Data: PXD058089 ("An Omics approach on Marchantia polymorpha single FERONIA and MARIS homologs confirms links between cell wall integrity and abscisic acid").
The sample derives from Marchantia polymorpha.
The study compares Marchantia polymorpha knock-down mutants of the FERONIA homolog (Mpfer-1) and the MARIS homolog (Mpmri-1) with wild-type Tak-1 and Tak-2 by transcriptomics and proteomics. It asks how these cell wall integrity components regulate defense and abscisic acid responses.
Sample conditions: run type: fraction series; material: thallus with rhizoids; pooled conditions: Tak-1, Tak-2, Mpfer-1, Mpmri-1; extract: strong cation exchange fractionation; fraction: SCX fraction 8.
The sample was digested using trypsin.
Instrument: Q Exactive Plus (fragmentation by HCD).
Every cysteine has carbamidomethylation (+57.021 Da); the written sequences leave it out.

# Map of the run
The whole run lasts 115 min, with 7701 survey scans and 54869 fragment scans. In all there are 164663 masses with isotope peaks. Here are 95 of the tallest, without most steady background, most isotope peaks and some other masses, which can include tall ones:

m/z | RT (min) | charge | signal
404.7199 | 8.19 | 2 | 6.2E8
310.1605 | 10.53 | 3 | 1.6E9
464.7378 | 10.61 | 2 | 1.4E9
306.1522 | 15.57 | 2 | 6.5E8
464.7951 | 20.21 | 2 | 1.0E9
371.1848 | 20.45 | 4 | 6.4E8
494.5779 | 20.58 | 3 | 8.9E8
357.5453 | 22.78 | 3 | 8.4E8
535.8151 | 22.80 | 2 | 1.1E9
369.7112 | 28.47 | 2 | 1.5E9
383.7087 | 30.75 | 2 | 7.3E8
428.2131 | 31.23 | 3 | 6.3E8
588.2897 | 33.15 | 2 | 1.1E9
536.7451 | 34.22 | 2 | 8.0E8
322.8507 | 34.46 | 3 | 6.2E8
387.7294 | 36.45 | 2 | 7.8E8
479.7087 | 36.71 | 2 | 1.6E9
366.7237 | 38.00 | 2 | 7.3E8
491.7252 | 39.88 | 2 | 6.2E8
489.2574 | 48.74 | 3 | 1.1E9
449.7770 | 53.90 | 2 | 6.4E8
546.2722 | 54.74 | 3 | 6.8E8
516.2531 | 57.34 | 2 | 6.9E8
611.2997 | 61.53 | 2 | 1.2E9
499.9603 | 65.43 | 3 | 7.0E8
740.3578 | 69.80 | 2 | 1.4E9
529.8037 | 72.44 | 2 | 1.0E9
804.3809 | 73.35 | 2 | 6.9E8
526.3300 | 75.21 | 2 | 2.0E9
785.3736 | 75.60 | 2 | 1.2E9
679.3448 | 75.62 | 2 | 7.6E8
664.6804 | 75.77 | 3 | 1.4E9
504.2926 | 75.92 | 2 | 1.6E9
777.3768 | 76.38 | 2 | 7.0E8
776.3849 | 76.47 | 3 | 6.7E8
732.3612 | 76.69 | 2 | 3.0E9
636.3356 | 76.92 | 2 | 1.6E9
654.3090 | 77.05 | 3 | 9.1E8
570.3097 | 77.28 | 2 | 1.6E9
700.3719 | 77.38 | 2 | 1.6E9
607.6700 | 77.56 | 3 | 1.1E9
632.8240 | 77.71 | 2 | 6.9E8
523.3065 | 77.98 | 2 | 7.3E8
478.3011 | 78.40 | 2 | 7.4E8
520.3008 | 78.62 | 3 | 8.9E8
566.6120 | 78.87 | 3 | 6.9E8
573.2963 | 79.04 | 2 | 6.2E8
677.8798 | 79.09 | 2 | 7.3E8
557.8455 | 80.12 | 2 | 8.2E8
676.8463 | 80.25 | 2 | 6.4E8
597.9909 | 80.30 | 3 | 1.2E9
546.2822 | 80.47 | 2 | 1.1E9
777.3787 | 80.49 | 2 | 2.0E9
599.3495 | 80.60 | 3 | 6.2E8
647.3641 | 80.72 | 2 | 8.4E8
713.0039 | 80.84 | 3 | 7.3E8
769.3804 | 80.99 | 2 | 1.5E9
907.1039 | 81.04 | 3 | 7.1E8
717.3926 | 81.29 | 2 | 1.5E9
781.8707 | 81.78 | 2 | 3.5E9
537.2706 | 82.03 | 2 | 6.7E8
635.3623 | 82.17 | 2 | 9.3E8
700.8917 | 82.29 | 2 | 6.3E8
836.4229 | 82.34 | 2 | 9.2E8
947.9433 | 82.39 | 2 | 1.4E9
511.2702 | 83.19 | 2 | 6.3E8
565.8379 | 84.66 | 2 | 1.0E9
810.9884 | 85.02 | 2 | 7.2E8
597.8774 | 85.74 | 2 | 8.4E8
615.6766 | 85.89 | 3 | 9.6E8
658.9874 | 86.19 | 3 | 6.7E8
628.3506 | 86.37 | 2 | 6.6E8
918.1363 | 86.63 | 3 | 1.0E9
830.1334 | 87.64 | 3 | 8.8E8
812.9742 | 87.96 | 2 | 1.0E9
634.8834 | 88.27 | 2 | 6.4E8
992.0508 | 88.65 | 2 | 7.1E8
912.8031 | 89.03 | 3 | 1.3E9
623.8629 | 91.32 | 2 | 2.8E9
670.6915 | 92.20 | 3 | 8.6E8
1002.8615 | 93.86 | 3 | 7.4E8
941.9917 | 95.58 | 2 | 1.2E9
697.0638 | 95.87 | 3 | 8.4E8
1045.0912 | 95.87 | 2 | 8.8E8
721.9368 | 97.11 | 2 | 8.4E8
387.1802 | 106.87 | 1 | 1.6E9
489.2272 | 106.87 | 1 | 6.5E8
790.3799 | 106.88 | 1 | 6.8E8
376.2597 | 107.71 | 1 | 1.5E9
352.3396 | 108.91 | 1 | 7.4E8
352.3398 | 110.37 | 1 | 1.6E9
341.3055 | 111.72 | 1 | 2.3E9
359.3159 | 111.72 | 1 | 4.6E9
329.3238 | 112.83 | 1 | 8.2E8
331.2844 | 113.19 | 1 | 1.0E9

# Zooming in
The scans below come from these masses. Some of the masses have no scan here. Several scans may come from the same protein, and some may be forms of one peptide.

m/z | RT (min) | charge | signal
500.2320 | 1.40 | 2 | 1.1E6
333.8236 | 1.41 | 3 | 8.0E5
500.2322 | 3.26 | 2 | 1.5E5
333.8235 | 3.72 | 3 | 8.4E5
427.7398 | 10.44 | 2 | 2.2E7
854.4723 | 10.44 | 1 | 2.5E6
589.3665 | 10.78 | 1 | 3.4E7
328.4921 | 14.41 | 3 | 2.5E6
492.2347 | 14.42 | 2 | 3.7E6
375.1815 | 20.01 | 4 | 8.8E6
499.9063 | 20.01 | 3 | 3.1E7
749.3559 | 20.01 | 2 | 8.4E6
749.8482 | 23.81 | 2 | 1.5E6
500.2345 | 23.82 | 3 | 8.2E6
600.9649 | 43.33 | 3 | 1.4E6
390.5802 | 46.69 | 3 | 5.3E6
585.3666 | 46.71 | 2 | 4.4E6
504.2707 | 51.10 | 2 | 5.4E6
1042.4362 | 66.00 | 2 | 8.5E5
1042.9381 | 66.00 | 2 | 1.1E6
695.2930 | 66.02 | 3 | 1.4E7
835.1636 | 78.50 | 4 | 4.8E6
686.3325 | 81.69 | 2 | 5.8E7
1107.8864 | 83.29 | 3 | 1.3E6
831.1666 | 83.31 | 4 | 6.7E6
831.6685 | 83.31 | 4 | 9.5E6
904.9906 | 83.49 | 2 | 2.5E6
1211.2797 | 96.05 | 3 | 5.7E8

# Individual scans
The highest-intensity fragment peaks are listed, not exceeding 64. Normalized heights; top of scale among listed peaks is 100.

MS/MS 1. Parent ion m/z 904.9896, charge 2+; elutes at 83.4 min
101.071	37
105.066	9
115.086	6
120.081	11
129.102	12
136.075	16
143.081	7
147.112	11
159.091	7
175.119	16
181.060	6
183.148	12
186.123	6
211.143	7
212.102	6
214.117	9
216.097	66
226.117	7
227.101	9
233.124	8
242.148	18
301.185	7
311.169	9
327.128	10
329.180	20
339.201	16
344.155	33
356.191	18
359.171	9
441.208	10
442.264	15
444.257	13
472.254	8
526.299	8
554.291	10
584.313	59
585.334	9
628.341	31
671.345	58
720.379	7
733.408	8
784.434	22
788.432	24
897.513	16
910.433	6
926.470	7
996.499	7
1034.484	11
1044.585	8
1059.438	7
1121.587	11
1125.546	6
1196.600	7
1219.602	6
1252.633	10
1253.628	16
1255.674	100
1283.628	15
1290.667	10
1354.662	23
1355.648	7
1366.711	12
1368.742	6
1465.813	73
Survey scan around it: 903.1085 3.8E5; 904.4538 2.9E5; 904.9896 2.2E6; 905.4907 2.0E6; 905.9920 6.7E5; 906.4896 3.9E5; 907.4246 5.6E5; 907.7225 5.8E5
Peptide: SQQPLPNFLISPPSQR (prob. 99%)
Assigned peaks:
  175.119 y1
  584.313 y5
  671.345 y6
  784.434 y7
  897.513 y8
  1044.585 y9
  1255.674 y11
  628.341 y11(2+)
  1465.813 y13
  733.408 y13(2+)
  216.097 b2
  344.155 b3
  441.208 b4
  554.291 b5
  788.432 y14-H2O(2+)
  327.128 b3-NH3
  1121.587 b10-NH3
  526.299 a5
  183.148 internal PL-CO
  211.143 internal PL
  212.102 internal PN
  226.117 internal QP
  339.201 internal QPL
  359.171 internal PNF
  472.254 internal LPNF
  585.334 internal PNFLI
  101.071 imm. Q
  120.081 imm. F

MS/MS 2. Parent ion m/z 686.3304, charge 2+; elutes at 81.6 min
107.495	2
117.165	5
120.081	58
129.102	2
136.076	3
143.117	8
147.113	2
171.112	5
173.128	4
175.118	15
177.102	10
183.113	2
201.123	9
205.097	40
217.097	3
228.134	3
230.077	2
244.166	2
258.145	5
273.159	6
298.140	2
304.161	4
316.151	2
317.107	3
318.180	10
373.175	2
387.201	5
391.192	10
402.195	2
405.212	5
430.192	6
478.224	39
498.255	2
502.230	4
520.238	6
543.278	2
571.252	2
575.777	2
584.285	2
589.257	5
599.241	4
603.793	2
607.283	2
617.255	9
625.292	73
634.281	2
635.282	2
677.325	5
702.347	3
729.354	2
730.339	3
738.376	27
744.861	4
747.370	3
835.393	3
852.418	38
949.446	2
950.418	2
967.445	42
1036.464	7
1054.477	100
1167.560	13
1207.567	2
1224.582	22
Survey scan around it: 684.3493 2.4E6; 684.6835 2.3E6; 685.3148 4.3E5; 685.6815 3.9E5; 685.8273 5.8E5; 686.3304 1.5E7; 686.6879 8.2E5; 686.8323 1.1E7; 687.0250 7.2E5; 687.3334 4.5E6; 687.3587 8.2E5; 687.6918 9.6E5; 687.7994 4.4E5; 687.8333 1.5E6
Peptide: FGLSDNLFSSER (prob. 99%)
Assigned peaks:
  175.118 y1
  304.161 y2
  391.192 y3
  478.224 y4
  625.292 y5
  738.376 y6
  852.418 y7
  967.445 y8
  1054.477 y9
  1167.560 y10
  584.285 y10(2+)
  1224.582 y11
  205.097 b2
  318.180 b3
  405.212 b4
  520.238 b5
  634.281 b6
  747.370 b7
  607.283 y5-H2O
  835.393 y7-NH3
  950.418 y8-NH3
  1036.464 y9-H2O
  603.793 y11-H2O(2+)
  387.201 b4-H2O
  502.230 b5-H2O
  617.255 b6-NH3
  729.354 b7-H2O
  730.339 b7-NH3
  177.102 a2
  677.325 parent-H2O(2+)
  143.117 internal GL-CO
  171.112 internal GL
  173.128 internal LS-CO
  183.113 internal LS-H2O
  201.123 internal LS
  228.134 internal NL
  230.077 internal DN
  258.145 internal GLS
  298.140 internal LSD-H2O
  316.151 internal LSD
  317.107 internal SDN
  430.192 internal LSDN
  120.081 imm. F

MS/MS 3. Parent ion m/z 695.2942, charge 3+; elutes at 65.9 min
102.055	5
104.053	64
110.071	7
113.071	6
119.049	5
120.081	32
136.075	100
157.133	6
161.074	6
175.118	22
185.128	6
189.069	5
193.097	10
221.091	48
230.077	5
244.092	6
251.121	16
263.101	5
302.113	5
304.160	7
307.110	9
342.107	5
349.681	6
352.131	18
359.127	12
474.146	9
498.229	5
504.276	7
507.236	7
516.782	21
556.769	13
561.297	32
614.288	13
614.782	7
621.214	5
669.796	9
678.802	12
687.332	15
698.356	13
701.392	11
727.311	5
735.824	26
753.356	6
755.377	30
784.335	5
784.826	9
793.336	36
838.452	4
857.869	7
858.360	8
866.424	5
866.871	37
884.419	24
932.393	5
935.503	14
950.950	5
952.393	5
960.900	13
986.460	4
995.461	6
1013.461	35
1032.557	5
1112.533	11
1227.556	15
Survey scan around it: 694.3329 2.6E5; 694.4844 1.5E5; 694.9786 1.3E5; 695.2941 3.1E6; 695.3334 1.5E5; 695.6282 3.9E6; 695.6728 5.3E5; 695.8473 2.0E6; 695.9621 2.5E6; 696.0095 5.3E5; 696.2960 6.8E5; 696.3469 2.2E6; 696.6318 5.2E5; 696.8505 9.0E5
Peptide: YGMFDNEDVEEGHGSLER (prob. 99%)
Assigned peaks:
  175.118 y1
  304.160 y2
  504.276 y4
  561.297 y5
  698.356 y6
  349.681 y6(2+)
  755.377 y7
  884.419 y8
  1013.461 y9
  507.236 y9(2+)
  1112.533 y10
  556.769 y10(2+)
  1227.556 y11
  614.288 y11(2+)
  678.802 y12(2+)
  735.824 y13(2+)
  793.336 y14(2+)
  866.871 y15(2+)
  932.393 y16(2+)
  960.900 y17(2+)
  221.091 b2
  352.131 b3
  498.229 y9-H2O(2+)
  669.796 y12-H2O(2+)
  727.311 y13-NH3(2+)
  784.335 y14-H2O(2+)
  784.826 y14-NH3(2+)
  857.869 y15-H2O(2+)
  858.360 y15-NH3(2+)
  952.393 y17-NH3(2+)
  193.097 a2
  161.074 internal GM-CO
  189.069 internal GM
  230.077 internal DN
  244.092 internal NE
  263.101 internal FD
  474.146 internal DNED
  102.055 imm. E
  104.053 imm. M
  110.071 imm. H
  120.081 imm. F
  136.075 imm. Y

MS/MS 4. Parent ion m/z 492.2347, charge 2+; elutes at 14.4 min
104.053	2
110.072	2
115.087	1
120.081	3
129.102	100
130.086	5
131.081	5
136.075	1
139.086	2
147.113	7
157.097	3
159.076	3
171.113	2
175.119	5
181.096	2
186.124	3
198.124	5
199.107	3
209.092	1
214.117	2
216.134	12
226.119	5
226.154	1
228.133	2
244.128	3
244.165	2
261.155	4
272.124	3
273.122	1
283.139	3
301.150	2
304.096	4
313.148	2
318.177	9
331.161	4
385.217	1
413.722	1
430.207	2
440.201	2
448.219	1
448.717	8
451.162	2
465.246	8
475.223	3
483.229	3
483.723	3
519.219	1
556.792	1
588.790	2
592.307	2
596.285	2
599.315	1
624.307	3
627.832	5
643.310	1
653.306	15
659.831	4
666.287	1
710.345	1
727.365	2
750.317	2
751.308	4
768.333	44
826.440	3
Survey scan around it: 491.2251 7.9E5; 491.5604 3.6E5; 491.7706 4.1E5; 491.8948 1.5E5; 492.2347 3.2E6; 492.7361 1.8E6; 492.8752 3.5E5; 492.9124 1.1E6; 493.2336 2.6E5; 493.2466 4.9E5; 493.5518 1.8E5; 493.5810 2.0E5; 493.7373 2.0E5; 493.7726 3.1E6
Peptide: SKDGMFGNK (prob. 99%)
Assigned peaks:
  147.113 y1
  261.155 y2
  318.177 y3
  465.246 y4
  596.285 y5
  653.306 y6
  768.333 y7
  448.717 y8(2+)
  216.134 b2
  331.161 b3
  519.219 b5
  666.287 b6
  129.102 y1-H2O
  130.086 y1-NH3
  244.128 y2-NH3
  301.150 y3-NH3
  448.219 y4-NH3
  750.317 y7-H2O
  751.308 y7-NH3
  440.201 y8-NH3(2+)
  198.124 b2-H2O
  199.107 b2-NH3
  313.148 b3-H2O
  483.229 parent-H2O(2+)
  483.723 parent-NH3(2+)
  304.096 internal DGM
  451.162 internal DGMF
  104.053 imm. M
  120.081 imm. F

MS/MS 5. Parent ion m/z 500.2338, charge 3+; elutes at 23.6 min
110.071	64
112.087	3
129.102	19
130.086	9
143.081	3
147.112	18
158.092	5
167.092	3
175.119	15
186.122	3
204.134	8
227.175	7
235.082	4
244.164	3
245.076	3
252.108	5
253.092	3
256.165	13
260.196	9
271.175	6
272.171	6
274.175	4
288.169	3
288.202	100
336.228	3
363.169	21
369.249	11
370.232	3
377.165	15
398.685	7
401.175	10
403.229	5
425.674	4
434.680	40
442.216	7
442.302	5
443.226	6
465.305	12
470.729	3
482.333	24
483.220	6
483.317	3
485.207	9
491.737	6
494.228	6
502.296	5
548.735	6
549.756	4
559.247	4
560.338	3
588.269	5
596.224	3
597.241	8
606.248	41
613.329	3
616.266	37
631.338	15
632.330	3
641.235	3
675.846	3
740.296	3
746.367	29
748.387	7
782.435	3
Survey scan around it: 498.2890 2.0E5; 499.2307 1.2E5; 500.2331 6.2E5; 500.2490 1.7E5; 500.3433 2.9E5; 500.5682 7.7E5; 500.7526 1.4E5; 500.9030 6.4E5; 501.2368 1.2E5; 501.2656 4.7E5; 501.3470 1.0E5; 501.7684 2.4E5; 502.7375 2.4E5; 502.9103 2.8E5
Peptide: REN(+0.98)GTGHDEVDLR (prob. 98%)
Assigned peaks:
  175.119 y1
  288.202 y2
  403.229 y3
  502.296 y4
  631.338 y5
  746.367 y6
  442.216 y7(2+)
  470.729 y8(2+)
  549.756 y10(2+)
  401.175 b3
  559.247 b5
  616.266 b6
  377.165 b7(2+)
  434.680 b8(2+)
  548.735 b10(2+)
  606.248 b11(2+)
  158.092 y1-NH3
  271.175 y2-NH3
  613.329 y5-H2O
  425.674 b8-H2O(2+)
  597.241 b11-H2O(2+)
  588.269 a6
  494.228 parent-H2O(3+)
  245.076 internal EN(+0.98)
  253.092 internal HD
  110.071 imm. H
  112.087 imm. R-NH3

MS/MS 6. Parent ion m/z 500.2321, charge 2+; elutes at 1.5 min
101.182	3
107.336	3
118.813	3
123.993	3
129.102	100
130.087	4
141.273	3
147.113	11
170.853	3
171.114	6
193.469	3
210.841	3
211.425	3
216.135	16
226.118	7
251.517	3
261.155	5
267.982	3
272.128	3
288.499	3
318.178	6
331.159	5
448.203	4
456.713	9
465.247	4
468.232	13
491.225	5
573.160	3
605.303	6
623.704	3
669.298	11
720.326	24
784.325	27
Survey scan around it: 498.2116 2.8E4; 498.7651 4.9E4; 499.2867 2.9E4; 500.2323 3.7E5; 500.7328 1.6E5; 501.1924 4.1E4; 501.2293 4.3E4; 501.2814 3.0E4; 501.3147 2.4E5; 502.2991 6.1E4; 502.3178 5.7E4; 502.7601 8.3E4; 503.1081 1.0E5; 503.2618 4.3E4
Relative to scan 4, this peptide measures about 15.99 Da heavier. Recurring here: that scan's b2, b3, y1, y2, y3 and y4. Moved by the same mass, divided by the ion's charge: scan 4's y6 to 669.298, y7 to 784.325, y8(2+) to 456.713.
Peptide: SKDGM(+15.99)FGNK (prob. 99%)
Assigned peaks:
  147.113 y1
  261.155 y2
  318.178 y3
  465.247 y4
  669.298 y6
  784.325 y7
  456.713 y8(2+)
  216.135 b2
  331.159 b3
  129.102 y1-H2O
  130.087 y1-NH3
  605.303 y6-CH4SO
  720.326 y7-CH4SO
  448.203 y8-NH3(2+)
  468.232 parent-CH4SO(2+)
  491.225 parent-H2O(2+)

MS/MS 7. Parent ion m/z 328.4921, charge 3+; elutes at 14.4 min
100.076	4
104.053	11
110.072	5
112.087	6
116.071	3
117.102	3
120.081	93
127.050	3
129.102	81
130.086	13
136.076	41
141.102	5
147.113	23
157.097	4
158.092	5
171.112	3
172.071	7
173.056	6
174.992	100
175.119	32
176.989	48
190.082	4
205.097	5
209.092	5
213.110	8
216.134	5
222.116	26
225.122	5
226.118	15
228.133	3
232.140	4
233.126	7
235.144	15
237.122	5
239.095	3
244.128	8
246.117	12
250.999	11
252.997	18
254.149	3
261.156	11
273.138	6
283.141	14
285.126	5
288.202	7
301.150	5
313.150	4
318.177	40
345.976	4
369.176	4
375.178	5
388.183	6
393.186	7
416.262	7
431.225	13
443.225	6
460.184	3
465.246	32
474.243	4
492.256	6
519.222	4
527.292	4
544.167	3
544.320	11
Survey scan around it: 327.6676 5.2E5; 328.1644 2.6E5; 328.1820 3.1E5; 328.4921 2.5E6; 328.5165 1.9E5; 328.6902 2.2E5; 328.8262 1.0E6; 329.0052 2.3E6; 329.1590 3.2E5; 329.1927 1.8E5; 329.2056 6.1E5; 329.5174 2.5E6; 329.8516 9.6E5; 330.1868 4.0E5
Same neutral mass as scan 4, in a different charge state and at about the same time. The peaks in common include that scan's b2, b5, y1, y2, y3 and y4.
Peptide: SKDGMFGNK (prob. 99%)
Assigned peaks:
  147.113 y1
  261.156 y2
  318.177 y3
  465.246 y4
  233.126 y4(2+)
  216.134 b2
  388.183 b4
  519.222 b5
  129.102 y1-H2O
  130.086 y1-NH3
  244.128 y2-NH3
  301.150 y3-NH3
  313.150 b3-H2O
  104.053 imm. M
  120.081 imm. F

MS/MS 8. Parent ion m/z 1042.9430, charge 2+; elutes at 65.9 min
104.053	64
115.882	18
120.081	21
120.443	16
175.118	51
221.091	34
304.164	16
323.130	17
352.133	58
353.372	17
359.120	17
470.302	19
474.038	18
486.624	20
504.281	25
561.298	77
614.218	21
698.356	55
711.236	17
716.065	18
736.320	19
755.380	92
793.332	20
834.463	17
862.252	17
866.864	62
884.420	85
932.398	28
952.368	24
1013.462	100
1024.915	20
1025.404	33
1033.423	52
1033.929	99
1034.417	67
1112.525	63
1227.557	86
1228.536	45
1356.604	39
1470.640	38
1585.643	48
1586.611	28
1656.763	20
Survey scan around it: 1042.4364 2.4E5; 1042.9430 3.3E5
Peptide: YGMFDNEDVEEGHGSLER selected as M+1 (prob. 99%)
Assigned peaks:
  175.118 y1
  304.164 y2
  504.281 y4
  561.298 y5
  698.356 y6
  755.380 y7
  884.420 y8
  1013.462 y9
  1112.525 y10
  1227.557 y11
  1356.604 y12
  1470.640 y13
  1585.643 y14
  793.332 y14(2+)
  866.864 y15(2+)
  932.398 y16(2+)
  221.091 b2
  352.133 b3
  614.218 b5
  711.236 b6-NH3
  1033.423 parent-H2O(2+)
  1033.929 parent-NH3(2+)
  359.120 internal DNE
  104.053 imm. M
  120.081 imm. F

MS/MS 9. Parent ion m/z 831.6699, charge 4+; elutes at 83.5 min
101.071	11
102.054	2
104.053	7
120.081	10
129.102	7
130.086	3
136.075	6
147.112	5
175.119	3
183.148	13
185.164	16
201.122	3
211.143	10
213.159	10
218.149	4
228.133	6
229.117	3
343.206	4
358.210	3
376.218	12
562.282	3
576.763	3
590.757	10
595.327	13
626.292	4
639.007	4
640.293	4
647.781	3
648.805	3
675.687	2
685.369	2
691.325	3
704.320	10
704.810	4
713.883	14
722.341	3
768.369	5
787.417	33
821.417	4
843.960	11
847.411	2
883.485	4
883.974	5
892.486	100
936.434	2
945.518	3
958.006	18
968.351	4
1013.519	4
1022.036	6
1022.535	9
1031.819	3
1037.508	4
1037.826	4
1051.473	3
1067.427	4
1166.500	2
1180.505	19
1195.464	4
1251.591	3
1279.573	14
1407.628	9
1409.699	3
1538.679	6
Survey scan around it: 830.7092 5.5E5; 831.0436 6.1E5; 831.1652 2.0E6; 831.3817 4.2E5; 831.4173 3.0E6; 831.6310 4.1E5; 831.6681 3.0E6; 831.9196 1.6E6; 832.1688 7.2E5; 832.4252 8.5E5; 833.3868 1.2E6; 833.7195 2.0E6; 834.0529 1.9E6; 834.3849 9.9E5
Peptide: IVEENHVDDEVQMPLFGGRPVIGVEADGTAK selected as M+2 (prob. 99%)
Assigned peaks:
  147.112 y1
  218.149 y2
  376.218 y4
  562.282 y6
  691.325 y7
  847.411 y9
  685.369 y14(2+)
  713.883 y15(2+)
  787.417 y16(2+)
  843.960 y17(2+)
  892.486 y18(2+)
  595.327 y18(3+)
  958.006 y19(2+)
  639.007 y19(3+)
  1022.036 y20(2+)
  213.159 b2
  722.341 b6
  821.417 b7
  936.434 b8
  1051.473 b9
  1180.505 b10
  590.757 b10(2+)
  1279.573 b11
  640.293 b11(2+)
  1407.628 b12
  704.320 b12(2+)
  1538.679 b13
  129.102 y1-H2O
  130.086 y1-NH3
  201.122 y2-NH3
  358.210 y4-H2O
  883.485 y18-H2O(2+)
  883.974 y18-NH3(2+)
  1013.519 y20-NH3(2+)
  185.164 a2
  183.148 internal PL-CO
  211.143 internal PL
  228.133 internal VQ
  229.117 internal VE
  101.071 imm. Q
  102.054 imm. E
  104.053 imm. M
  120.081 imm. F
  1022.535 y20(2+) 13C

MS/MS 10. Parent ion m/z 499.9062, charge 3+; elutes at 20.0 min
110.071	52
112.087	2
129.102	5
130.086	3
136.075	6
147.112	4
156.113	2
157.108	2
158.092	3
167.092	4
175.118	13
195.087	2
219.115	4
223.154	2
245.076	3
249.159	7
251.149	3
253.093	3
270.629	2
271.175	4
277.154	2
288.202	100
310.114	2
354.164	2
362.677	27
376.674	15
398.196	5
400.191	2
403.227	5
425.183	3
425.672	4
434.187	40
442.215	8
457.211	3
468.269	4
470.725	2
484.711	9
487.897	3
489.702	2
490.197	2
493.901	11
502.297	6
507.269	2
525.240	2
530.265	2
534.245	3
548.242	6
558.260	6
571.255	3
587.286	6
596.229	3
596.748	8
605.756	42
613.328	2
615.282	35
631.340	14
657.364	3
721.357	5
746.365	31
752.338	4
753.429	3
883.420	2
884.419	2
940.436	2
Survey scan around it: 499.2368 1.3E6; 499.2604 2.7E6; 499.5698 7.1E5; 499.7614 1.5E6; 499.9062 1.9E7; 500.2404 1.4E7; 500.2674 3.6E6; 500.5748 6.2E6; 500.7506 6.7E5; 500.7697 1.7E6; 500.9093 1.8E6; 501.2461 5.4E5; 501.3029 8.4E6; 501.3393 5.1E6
Relative to scan 5, this peptide measures about 0.98 Da lighter. Shared peaks include that scan's y1, y2, y3, y4, y5, y6, y7(2+) and y8(2+). Shifted by that mass, divided by the ion's charge: that scan's b3 to 400.191, b5 to 558.260, b6 to 615.282, b7(2+) to 376.674, b8(2+) to 434.187.
Peptide: RENGTGHDEVDLR (prob. 99%)
Assigned peaks:
  175.118 y1
  288.202 y2
  403.227 y3
  502.297 y4
  631.340 y5
  746.365 y6
  883.420 y7
  442.215 y7(2+)
  940.436 y8
  470.725 y8(2+)
  400.191 b3
  457.211 b4
  558.260 b5
  615.282 b6
  752.338 b7
  376.674 b7(2+)
  434.187 b8(2+)
  548.242 b10(2+)
  605.756 b11(2+)
  157.108 y1-H2O
  158.092 y1-NH3
  271.175 y2-NH3
  613.328 y5-H2O
  270.629 b5-H2O(2+)
  425.183 b8-H2O(2+)
  425.672 b8-NH3(2+)
  489.702 b9-H2O(2+)
  490.197 b9-NH3(2+)
  596.748 b11-H2O(2+)
  530.265 a5
  587.286 a6
  493.901 parent-H2O(3+)
  167.092 internal GH-CO
  195.087 internal GH
  245.076 internal DE
  253.093 internal HD
  310.114 internal GHD
  110.071 imm. H
  112.087 imm. R-NH3

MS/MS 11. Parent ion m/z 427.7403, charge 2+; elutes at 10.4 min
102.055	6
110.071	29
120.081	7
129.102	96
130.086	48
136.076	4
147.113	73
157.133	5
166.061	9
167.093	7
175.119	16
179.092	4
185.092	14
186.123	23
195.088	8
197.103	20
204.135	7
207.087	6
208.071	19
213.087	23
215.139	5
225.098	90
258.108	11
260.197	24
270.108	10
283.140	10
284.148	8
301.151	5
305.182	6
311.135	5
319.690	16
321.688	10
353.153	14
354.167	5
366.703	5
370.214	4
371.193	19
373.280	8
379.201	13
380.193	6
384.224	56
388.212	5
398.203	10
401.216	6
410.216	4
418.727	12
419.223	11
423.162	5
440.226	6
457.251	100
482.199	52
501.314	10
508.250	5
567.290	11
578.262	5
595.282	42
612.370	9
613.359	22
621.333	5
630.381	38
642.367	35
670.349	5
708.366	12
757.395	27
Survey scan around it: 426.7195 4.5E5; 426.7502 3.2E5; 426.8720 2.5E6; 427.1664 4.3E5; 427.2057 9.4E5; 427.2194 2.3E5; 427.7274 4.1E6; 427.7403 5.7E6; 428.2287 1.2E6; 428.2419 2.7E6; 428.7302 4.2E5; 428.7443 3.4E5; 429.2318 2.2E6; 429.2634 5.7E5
Peptide: SHQEILK (prob. 99%)
Assigned peaks:
  147.113 y1
  260.197 y2
  373.280 y3
  630.381 y5
  384.224 y6(2+)
  225.098 b2
  353.153 b3
  482.199 b4
  595.282 b5
  708.366 b6
  129.102 y1-H2O
  130.086 y1-NH3
  612.370 y5-H2O
  613.359 y5-NH3
  207.087 b2-H2O
  578.262 b5-NH3
  197.103 a2
  567.290 a5
  419.223 parent-NH3(2+)
  258.108 internal QE
  371.193 internal QEI
  508.250 internal HQEI
  102.055 imm. E
  110.071 imm. H

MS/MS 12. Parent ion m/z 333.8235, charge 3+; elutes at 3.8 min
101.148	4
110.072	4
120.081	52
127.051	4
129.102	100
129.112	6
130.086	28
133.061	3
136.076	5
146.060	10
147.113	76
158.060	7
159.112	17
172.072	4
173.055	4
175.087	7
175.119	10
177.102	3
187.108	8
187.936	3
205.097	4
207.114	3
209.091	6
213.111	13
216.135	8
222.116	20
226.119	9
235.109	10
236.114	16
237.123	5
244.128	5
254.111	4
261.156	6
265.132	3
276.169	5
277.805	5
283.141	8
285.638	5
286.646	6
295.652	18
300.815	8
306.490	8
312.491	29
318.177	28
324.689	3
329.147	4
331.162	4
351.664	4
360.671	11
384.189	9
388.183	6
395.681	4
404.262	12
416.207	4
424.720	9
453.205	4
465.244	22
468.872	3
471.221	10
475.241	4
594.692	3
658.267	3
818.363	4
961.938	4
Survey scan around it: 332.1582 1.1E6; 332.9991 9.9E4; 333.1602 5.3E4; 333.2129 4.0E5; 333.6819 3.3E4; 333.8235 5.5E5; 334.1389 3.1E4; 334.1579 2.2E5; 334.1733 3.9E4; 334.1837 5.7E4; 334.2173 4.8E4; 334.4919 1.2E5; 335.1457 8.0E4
Same neutral mass as scan 6, at another charge, but 2 min later. Shared peaks include scan 6's b2, b3, y1, y2, y3 and y4.
Peptide: SKDGM(+15.99)FGNK (prob. 99%)
Assigned peaks:
  147.113 y1
  261.156 y2
  318.177 y3
  465.244 y4
  216.135 b2
  331.162 b3
  388.183 b4
  129.102 y1-H2O
  130.086 y1-NH3
  244.128 y2-NH3
  471.221 b5-CH4SO
  312.491 parent-CH4SO(3+)
  120.081 imm. F

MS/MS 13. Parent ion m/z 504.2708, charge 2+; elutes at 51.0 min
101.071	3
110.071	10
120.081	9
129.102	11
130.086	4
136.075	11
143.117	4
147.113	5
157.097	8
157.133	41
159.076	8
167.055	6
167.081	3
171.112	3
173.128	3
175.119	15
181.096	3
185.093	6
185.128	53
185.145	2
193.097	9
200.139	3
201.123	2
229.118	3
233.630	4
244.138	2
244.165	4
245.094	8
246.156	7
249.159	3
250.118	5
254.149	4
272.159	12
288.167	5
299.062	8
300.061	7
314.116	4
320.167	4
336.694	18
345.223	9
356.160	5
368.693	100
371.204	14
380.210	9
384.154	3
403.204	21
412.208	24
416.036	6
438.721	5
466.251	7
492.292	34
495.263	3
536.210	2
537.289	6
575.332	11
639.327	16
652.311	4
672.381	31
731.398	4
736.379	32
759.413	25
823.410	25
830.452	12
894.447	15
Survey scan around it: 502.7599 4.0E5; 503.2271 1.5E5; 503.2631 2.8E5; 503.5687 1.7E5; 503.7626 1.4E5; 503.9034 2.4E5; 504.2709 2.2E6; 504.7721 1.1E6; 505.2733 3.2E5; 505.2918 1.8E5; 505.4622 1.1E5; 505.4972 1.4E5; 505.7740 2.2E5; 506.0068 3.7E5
Peptide: LASPM(+15.99)FVAR (prob. 99%)
Assigned peaks:
  175.119 y1
  246.156 y2
  345.223 y3
  492.292 y4
  639.327 y5
  320.167 y5(2+)
  736.379 y6
  368.693 y6(2+)
  823.410 y7
  412.208 y7(2+)
  894.447 y8
  185.128 b2
  272.159 b3
  575.332 y5-CH4SO
  288.167 y5-CH4SO(2+)
  672.381 y6-CH4SO
  336.694 y6-CH4SO(2+)
  759.413 y7-CH4SO
  380.210 y7-CH4SO(2+)
  403.204 y7-H2O(2+)
  830.452 y8-CH4SO
  438.721 y8-H2O(2+)
  254.149 b3-H2O
  157.133 a2
  244.165 a3
  495.263 parent-H2O(2+)
  143.117 internal VA-CO
  157.097 internal SP-CO
  159.076 internal AS
  167.081 internal SP-H2O
  171.112 internal VA
  185.093 internal SP
  245.094 internal PM(+15.99)
  120.081 imm. F

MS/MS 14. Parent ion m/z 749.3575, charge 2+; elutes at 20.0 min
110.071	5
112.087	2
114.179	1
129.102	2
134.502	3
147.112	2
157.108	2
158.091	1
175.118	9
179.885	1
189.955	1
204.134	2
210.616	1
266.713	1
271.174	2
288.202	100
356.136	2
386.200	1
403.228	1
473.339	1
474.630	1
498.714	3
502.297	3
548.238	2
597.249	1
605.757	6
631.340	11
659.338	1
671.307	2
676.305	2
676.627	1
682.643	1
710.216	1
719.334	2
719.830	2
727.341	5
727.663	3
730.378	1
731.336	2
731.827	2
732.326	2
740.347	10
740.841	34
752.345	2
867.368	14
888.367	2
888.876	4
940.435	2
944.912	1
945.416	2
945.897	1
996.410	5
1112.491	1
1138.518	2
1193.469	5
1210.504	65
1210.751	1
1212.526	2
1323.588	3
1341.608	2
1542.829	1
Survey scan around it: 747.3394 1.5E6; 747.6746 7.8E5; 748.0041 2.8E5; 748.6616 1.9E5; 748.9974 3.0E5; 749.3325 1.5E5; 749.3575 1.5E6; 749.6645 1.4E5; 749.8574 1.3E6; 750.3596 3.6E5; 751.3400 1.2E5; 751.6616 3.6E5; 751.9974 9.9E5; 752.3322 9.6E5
Same neutral mass as scan 10, in a different charge state and at about the same time. Shared peaks include that scan's b10(2+), b11(2+), y1, y2, y3, y4, y5 and y8.
Peptide: RENGTGHDEVDLR (prob. 99%)
Assigned peaks:
  175.118 y1
  288.202 y2
  403.228 y3
  502.297 y4
  631.340 y5
  940.435 y8
  1341.608 y12
  671.307 y12(2+)
  752.345 b7
  867.368 b8
  996.410 b9
  498.714 b9(2+)
  548.238 b10(2+)
  1210.504 b11
  605.757 b11(2+)
  1323.588 b12
  157.108 y1-H2O
  158.091 y1-NH3
  271.174 y2-NH3
  386.200 y3-NH3
  1193.469 b11-NH3
  597.249 b11-NH3(2+)
  740.347 parent-H2O(2+)
  740.841 parent-NH3(2+)
  110.071 imm. H
  112.087 imm. R-NH3

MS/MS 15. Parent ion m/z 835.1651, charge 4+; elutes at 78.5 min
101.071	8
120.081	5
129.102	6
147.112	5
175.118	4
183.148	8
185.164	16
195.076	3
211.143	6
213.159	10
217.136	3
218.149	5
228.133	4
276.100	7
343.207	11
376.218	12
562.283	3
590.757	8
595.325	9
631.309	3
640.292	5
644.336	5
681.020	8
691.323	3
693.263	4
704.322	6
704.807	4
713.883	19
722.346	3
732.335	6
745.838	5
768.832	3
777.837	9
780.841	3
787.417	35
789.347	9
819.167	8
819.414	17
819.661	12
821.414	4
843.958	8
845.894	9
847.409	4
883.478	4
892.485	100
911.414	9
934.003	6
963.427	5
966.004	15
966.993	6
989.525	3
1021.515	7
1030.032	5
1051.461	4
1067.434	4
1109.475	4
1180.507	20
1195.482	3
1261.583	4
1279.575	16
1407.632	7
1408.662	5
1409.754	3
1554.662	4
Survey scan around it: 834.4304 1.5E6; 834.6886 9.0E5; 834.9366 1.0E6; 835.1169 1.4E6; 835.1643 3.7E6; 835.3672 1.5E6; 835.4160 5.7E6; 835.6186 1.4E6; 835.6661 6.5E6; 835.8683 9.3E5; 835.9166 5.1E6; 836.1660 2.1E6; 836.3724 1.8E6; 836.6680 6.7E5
Peptide: IVEENHVDDEVQM(+15.99)PLFGGRPVIGVEADGTAK (prob. 99%)
Assigned peaks:
  147.112 y1
  218.149 y2
  376.218 y4
  562.283 y6
  691.323 y7
  847.409 y9
  713.883 y15(2+)
  787.417 y16(2+)
  843.958 y17(2+)
  892.485 y18(2+)
  595.325 y18(3+)
  966.004 y19(2+)
  644.336 y19(3+)
  1030.032 y20(2+)
  213.159 b2
  722.346 b6
  821.414 b7
  1051.461 b9
  1180.507 b10
  590.757 b10(2+)
  1279.575 b11
  640.292 b11(2+)
  1407.632 b12
  704.322 b12(2+)
  1554.662 b13
  777.837 b13(2+)
  129.102 y1-H2O
  883.478 y18-H2O(2+)
  934.003 y19-CH4SO(2+)
  1021.515 y20-NH3(2+)
  768.832 b13-H2O(2+)
  185.164 a2
  819.167 parent-CH4SO(4+)
  183.148 internal PL-CO
  211.143 internal PL
  228.133 internal VQ
  276.100 internal QM(+15.99)
  101.071 imm. Q
  120.081 imm. F
  819.414 parent-CH4SO(4+) 13C
  819.661 parent-CH4SO(4+) 13C2

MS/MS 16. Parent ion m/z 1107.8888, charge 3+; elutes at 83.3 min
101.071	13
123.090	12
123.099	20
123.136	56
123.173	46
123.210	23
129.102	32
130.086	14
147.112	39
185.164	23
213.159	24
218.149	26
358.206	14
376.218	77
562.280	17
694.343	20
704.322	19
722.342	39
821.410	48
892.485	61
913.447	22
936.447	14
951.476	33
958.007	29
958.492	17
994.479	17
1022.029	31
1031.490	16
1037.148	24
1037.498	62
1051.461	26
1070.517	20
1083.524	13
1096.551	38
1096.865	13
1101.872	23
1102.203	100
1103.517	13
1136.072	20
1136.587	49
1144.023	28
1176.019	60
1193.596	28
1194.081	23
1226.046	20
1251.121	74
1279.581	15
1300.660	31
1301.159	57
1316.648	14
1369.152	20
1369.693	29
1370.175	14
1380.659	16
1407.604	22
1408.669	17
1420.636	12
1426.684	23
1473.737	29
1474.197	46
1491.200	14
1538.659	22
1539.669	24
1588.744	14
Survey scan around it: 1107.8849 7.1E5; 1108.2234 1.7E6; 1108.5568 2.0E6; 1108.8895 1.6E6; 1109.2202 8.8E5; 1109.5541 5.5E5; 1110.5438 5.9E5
Compared with scan 15, the neutral mass is about 15.99 Da lighter. Recurring here: that scan's b9, b11, b12(2+), y1, y2, y4, y6 and y18(2+). Moved by the same mass, divided by the ion's charge: that scan's b13 to 1538.659, y19(2+) to 958.007, y20(2+) to 1022.029.
Peptide: IVEENHVDDEVQMPLFGGRPVIGVEADGTAK (prob. 90%)
Assigned peaks:
  147.112 y1
  218.149 y2
  376.218 y4
  562.280 y6
  892.485 y18(2+)
  958.007 y19(2+)
  1022.029 y20(2+)
  1136.072 y22(2+)
  1193.596 y23(2+)
  1251.121 y24(2+)
  1300.660 y25(2+)
  213.159 b2
  722.342 b6
  821.410 b7
  936.447 b8
  1051.461 b9
  1279.581 b11
  704.322 b12(2+)
  1538.659 b13
  1083.524 b19(2+)
  1380.659 b25(2+)
  1473.737 b27(2+)
  129.102 y1-H2O
  130.086 y1-NH3
  358.206 y4-H2O
  185.164 a2
  1101.872 parent-H2O(3+)
  1102.203 parent-NH3(3+)
  101.071 imm. Q
  1301.159 y25(2+) 13C
  1539.669 b13 13C

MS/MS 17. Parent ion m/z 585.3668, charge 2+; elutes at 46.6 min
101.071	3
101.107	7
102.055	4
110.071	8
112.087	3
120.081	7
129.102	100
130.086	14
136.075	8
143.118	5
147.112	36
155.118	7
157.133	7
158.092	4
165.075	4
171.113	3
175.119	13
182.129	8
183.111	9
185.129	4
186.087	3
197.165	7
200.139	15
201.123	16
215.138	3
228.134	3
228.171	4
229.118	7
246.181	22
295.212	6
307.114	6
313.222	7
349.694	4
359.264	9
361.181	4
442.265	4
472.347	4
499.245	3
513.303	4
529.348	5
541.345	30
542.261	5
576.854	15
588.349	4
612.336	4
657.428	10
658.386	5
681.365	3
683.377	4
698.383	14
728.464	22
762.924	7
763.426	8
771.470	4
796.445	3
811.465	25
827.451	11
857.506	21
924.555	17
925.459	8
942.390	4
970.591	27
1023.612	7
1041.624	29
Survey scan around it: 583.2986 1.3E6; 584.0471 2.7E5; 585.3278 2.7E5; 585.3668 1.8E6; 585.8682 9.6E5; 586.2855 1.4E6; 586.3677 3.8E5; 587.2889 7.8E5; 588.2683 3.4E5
Peptide: KALEAGQILVK (prob. 99%)
Assigned peaks:
  147.112 y1
  246.181 y2
  359.264 y3
  472.347 y4
  657.428 y6
  728.464 y7
  857.506 y8
  970.591 y9
  1041.624 y10
  200.139 b2
  313.222 b3
  442.265 b4
  513.303 b5
  698.383 b7
  349.694 b7(2+)
  811.465 b8
  924.555 b9
  1023.612 b10
  129.102 y1-H2O
  130.086 y1-NH3
  228.171 y2-H2O
  182.129 b2-H2O
  183.111 b2-NH3
  295.212 b3-H2O
  101.107 a1
  576.854 parent-NH3(2+)
  157.133 internal AL-CO
  158.092 internal GQ-CO
  185.129 internal AL
  186.087 internal GQ
  101.071 imm. Q
  102.055 imm. E

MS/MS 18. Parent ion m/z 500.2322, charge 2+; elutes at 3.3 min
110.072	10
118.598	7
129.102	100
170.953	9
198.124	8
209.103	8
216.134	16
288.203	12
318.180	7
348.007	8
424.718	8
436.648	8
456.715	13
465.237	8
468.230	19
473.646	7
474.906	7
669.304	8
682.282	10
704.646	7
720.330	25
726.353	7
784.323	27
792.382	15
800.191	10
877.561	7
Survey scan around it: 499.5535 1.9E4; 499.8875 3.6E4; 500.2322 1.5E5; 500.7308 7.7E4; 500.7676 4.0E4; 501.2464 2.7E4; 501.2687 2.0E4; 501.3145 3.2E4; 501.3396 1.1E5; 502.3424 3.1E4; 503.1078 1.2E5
The same precursor as scan 6, but 2 min later. Recurring here: scan 6's b2, y3, y4, y6, y7 and y8(2+).
Peptide: SKDGM(+15.99)FGNK (prob. 99%)
Assigned peaks:
  318.180 y3
  465.237 y4
  669.304 y6
  784.323 y7
  456.715 y8(2+)
  216.134 b2
  682.282 b6
  129.102 y1-H2O
  720.330 y7-CH4SO
  424.718 y8-CH4SO(2+)
  198.124 b2-H2O
  468.230 parent-CH4SO(2+)

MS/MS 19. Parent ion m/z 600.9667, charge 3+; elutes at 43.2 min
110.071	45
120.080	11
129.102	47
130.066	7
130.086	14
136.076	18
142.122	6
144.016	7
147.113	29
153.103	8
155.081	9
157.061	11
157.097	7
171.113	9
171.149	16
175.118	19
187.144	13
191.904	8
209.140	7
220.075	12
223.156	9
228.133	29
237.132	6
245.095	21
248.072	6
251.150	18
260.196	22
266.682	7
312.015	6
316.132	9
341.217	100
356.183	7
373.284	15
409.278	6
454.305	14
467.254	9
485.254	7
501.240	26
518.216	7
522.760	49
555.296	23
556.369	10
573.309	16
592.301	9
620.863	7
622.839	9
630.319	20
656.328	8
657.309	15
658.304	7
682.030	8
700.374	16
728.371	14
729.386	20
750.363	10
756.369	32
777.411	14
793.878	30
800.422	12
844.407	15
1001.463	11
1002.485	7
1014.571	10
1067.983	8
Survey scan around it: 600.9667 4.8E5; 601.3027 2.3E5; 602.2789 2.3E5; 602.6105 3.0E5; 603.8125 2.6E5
Peptide: HLYAN(+0.98)GVPM(+15.99)AVATSSHK selected as M+1 (prob. 90%)
Assigned peaks:
  147.113 y1
  630.319 y6
  729.386 y7
  800.422 y8
  522.760 y10(2+)
  251.150 b2
  485.254 b4
  657.309 b6
  756.369 b7
  129.102 y1-H2O
  130.086 y1-NH3
  592.301 y12-NH3(2+)
  223.156 a2
  728.371 a7
  316.132 internal PM(+15.99)A
  110.071 imm. H
  136.076 imm. Y

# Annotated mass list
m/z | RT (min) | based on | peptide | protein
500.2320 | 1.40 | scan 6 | SKDGM(+15.99)FGNK | Uncharacterized protein (A0AAF6ARM8)
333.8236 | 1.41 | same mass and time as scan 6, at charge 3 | SKDGM(+15.99)FGNK | Uncharacterized protein (A0AAF6ARM8)
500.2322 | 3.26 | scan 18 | SKDGM(+15.99)FGNK | Uncharacterized protein (A0AAF6ARM8)
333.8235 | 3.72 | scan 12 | SKDGM(+15.99)FGNK | Uncharacterized protein (A0AAF6ARM8)
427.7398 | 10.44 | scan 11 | SHQEILK | Uncharacterized protein (A0AAF6ARM8)
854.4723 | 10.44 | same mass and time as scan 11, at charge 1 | SHQEILK | Uncharacterized protein (A0AAF6ARM8)
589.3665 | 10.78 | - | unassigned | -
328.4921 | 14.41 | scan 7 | SKDGMFGNK | Uncharacterized protein (A0AAF6ARM8)
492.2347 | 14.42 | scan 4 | SKDGMFGNK | Uncharacterized protein (A0AAF6ARM8)
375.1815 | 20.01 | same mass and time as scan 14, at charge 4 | RENGTGHDEVDLR | Uncharacterized protein (A0AAF6ARM8)
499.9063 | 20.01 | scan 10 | RENGTGHDEVDLR | Uncharacterized protein (A0AAF6ARM8)
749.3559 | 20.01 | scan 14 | RENGTGHDEVDLR | Uncharacterized protein (A0AAF6ARM8)
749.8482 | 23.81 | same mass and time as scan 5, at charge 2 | REN(+0.98)GTGHDEVDLR | Uncharacterized protein (A0AAF6ARM8)
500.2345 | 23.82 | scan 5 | REN(+0.98)GTGHDEVDLR | Uncharacterized protein (A0AAF6ARM8)
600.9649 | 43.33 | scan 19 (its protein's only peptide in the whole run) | HLYAN(+0.98)GVPM(+15.99)AVATSSHK selected as M+1 | glycerol-1-phosphatase (A0A176W5C1) (rests on one peptide)
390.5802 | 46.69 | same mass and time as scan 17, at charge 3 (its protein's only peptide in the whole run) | KALEAGQILVK | glycerol-1-phosphatase (A0A176W5C1) (rests on one peptide)
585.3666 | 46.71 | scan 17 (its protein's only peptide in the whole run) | KALEAGQILVK | glycerol-1-phosphatase (A0A176W5C1) (rests on one peptide)
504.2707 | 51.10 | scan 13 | LASPM(+15.99)FVAR | Uncharacterized protein (A0AAF6ARM8)
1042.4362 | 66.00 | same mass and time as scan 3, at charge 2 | YGMFDNEDVEEGHGSLER | Uncharacterized protein (A0AAF6ARM8)
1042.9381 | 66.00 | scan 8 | YGMFDNEDVEEGHGSLER selected as M+1 | Uncharacterized protein (A0AAF6ARM8)
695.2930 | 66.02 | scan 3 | YGMFDNEDVEEGHGSLER | Uncharacterized protein (A0AAF6ARM8)
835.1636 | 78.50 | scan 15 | IVEENHVDDEVQM(+15.99)PLFGGRPVIGVEADGTAK | Uncharacterized protein (A0AAF6ARM8)
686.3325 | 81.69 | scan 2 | FGLSDNLFSSER | Uncharacterized protein (A0AAF6ARM8)
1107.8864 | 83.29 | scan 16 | IVEENHVDDEVQMPLFGGRPVIGVEADGTAK | Uncharacterized protein (A0AAF6ARM8)
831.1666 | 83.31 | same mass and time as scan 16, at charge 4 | IVEENHVDDEVQMPLFGGRPVIGVEADGTAK | Uncharacterized protein (A0AAF6ARM8)
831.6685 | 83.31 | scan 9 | IVEENHVDDEVQMPLFGGRPVIGVEADGTAK selected as M+2 | Uncharacterized protein (A0AAF6ARM8)
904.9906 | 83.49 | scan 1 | SQQPLPNFLISPPSQR | Uncharacterized protein (A0AAF6ARM8)
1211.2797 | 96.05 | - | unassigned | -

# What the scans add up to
- Scans 1, 2, 3, 4, 5, 6, 7, 8, 9, 10, 11, 12, 13, 14, 15, 16 and 18: 8 peptides of Uncharacterized protein (Mp_1g18680, A0AAF6ARM8). These scans cover residues 146-152, 232-240, 532-549, 578-586, 597-612, 666-678, 694-705 and 777-807 of its 868 residues.
- Scans 17 and 19: 2 peptides of glycerol-1-phosphatase (AXG93_4492s1150, A0A176W5C1). These scans cover residues 55-65 and 105-121 of its 234 residues.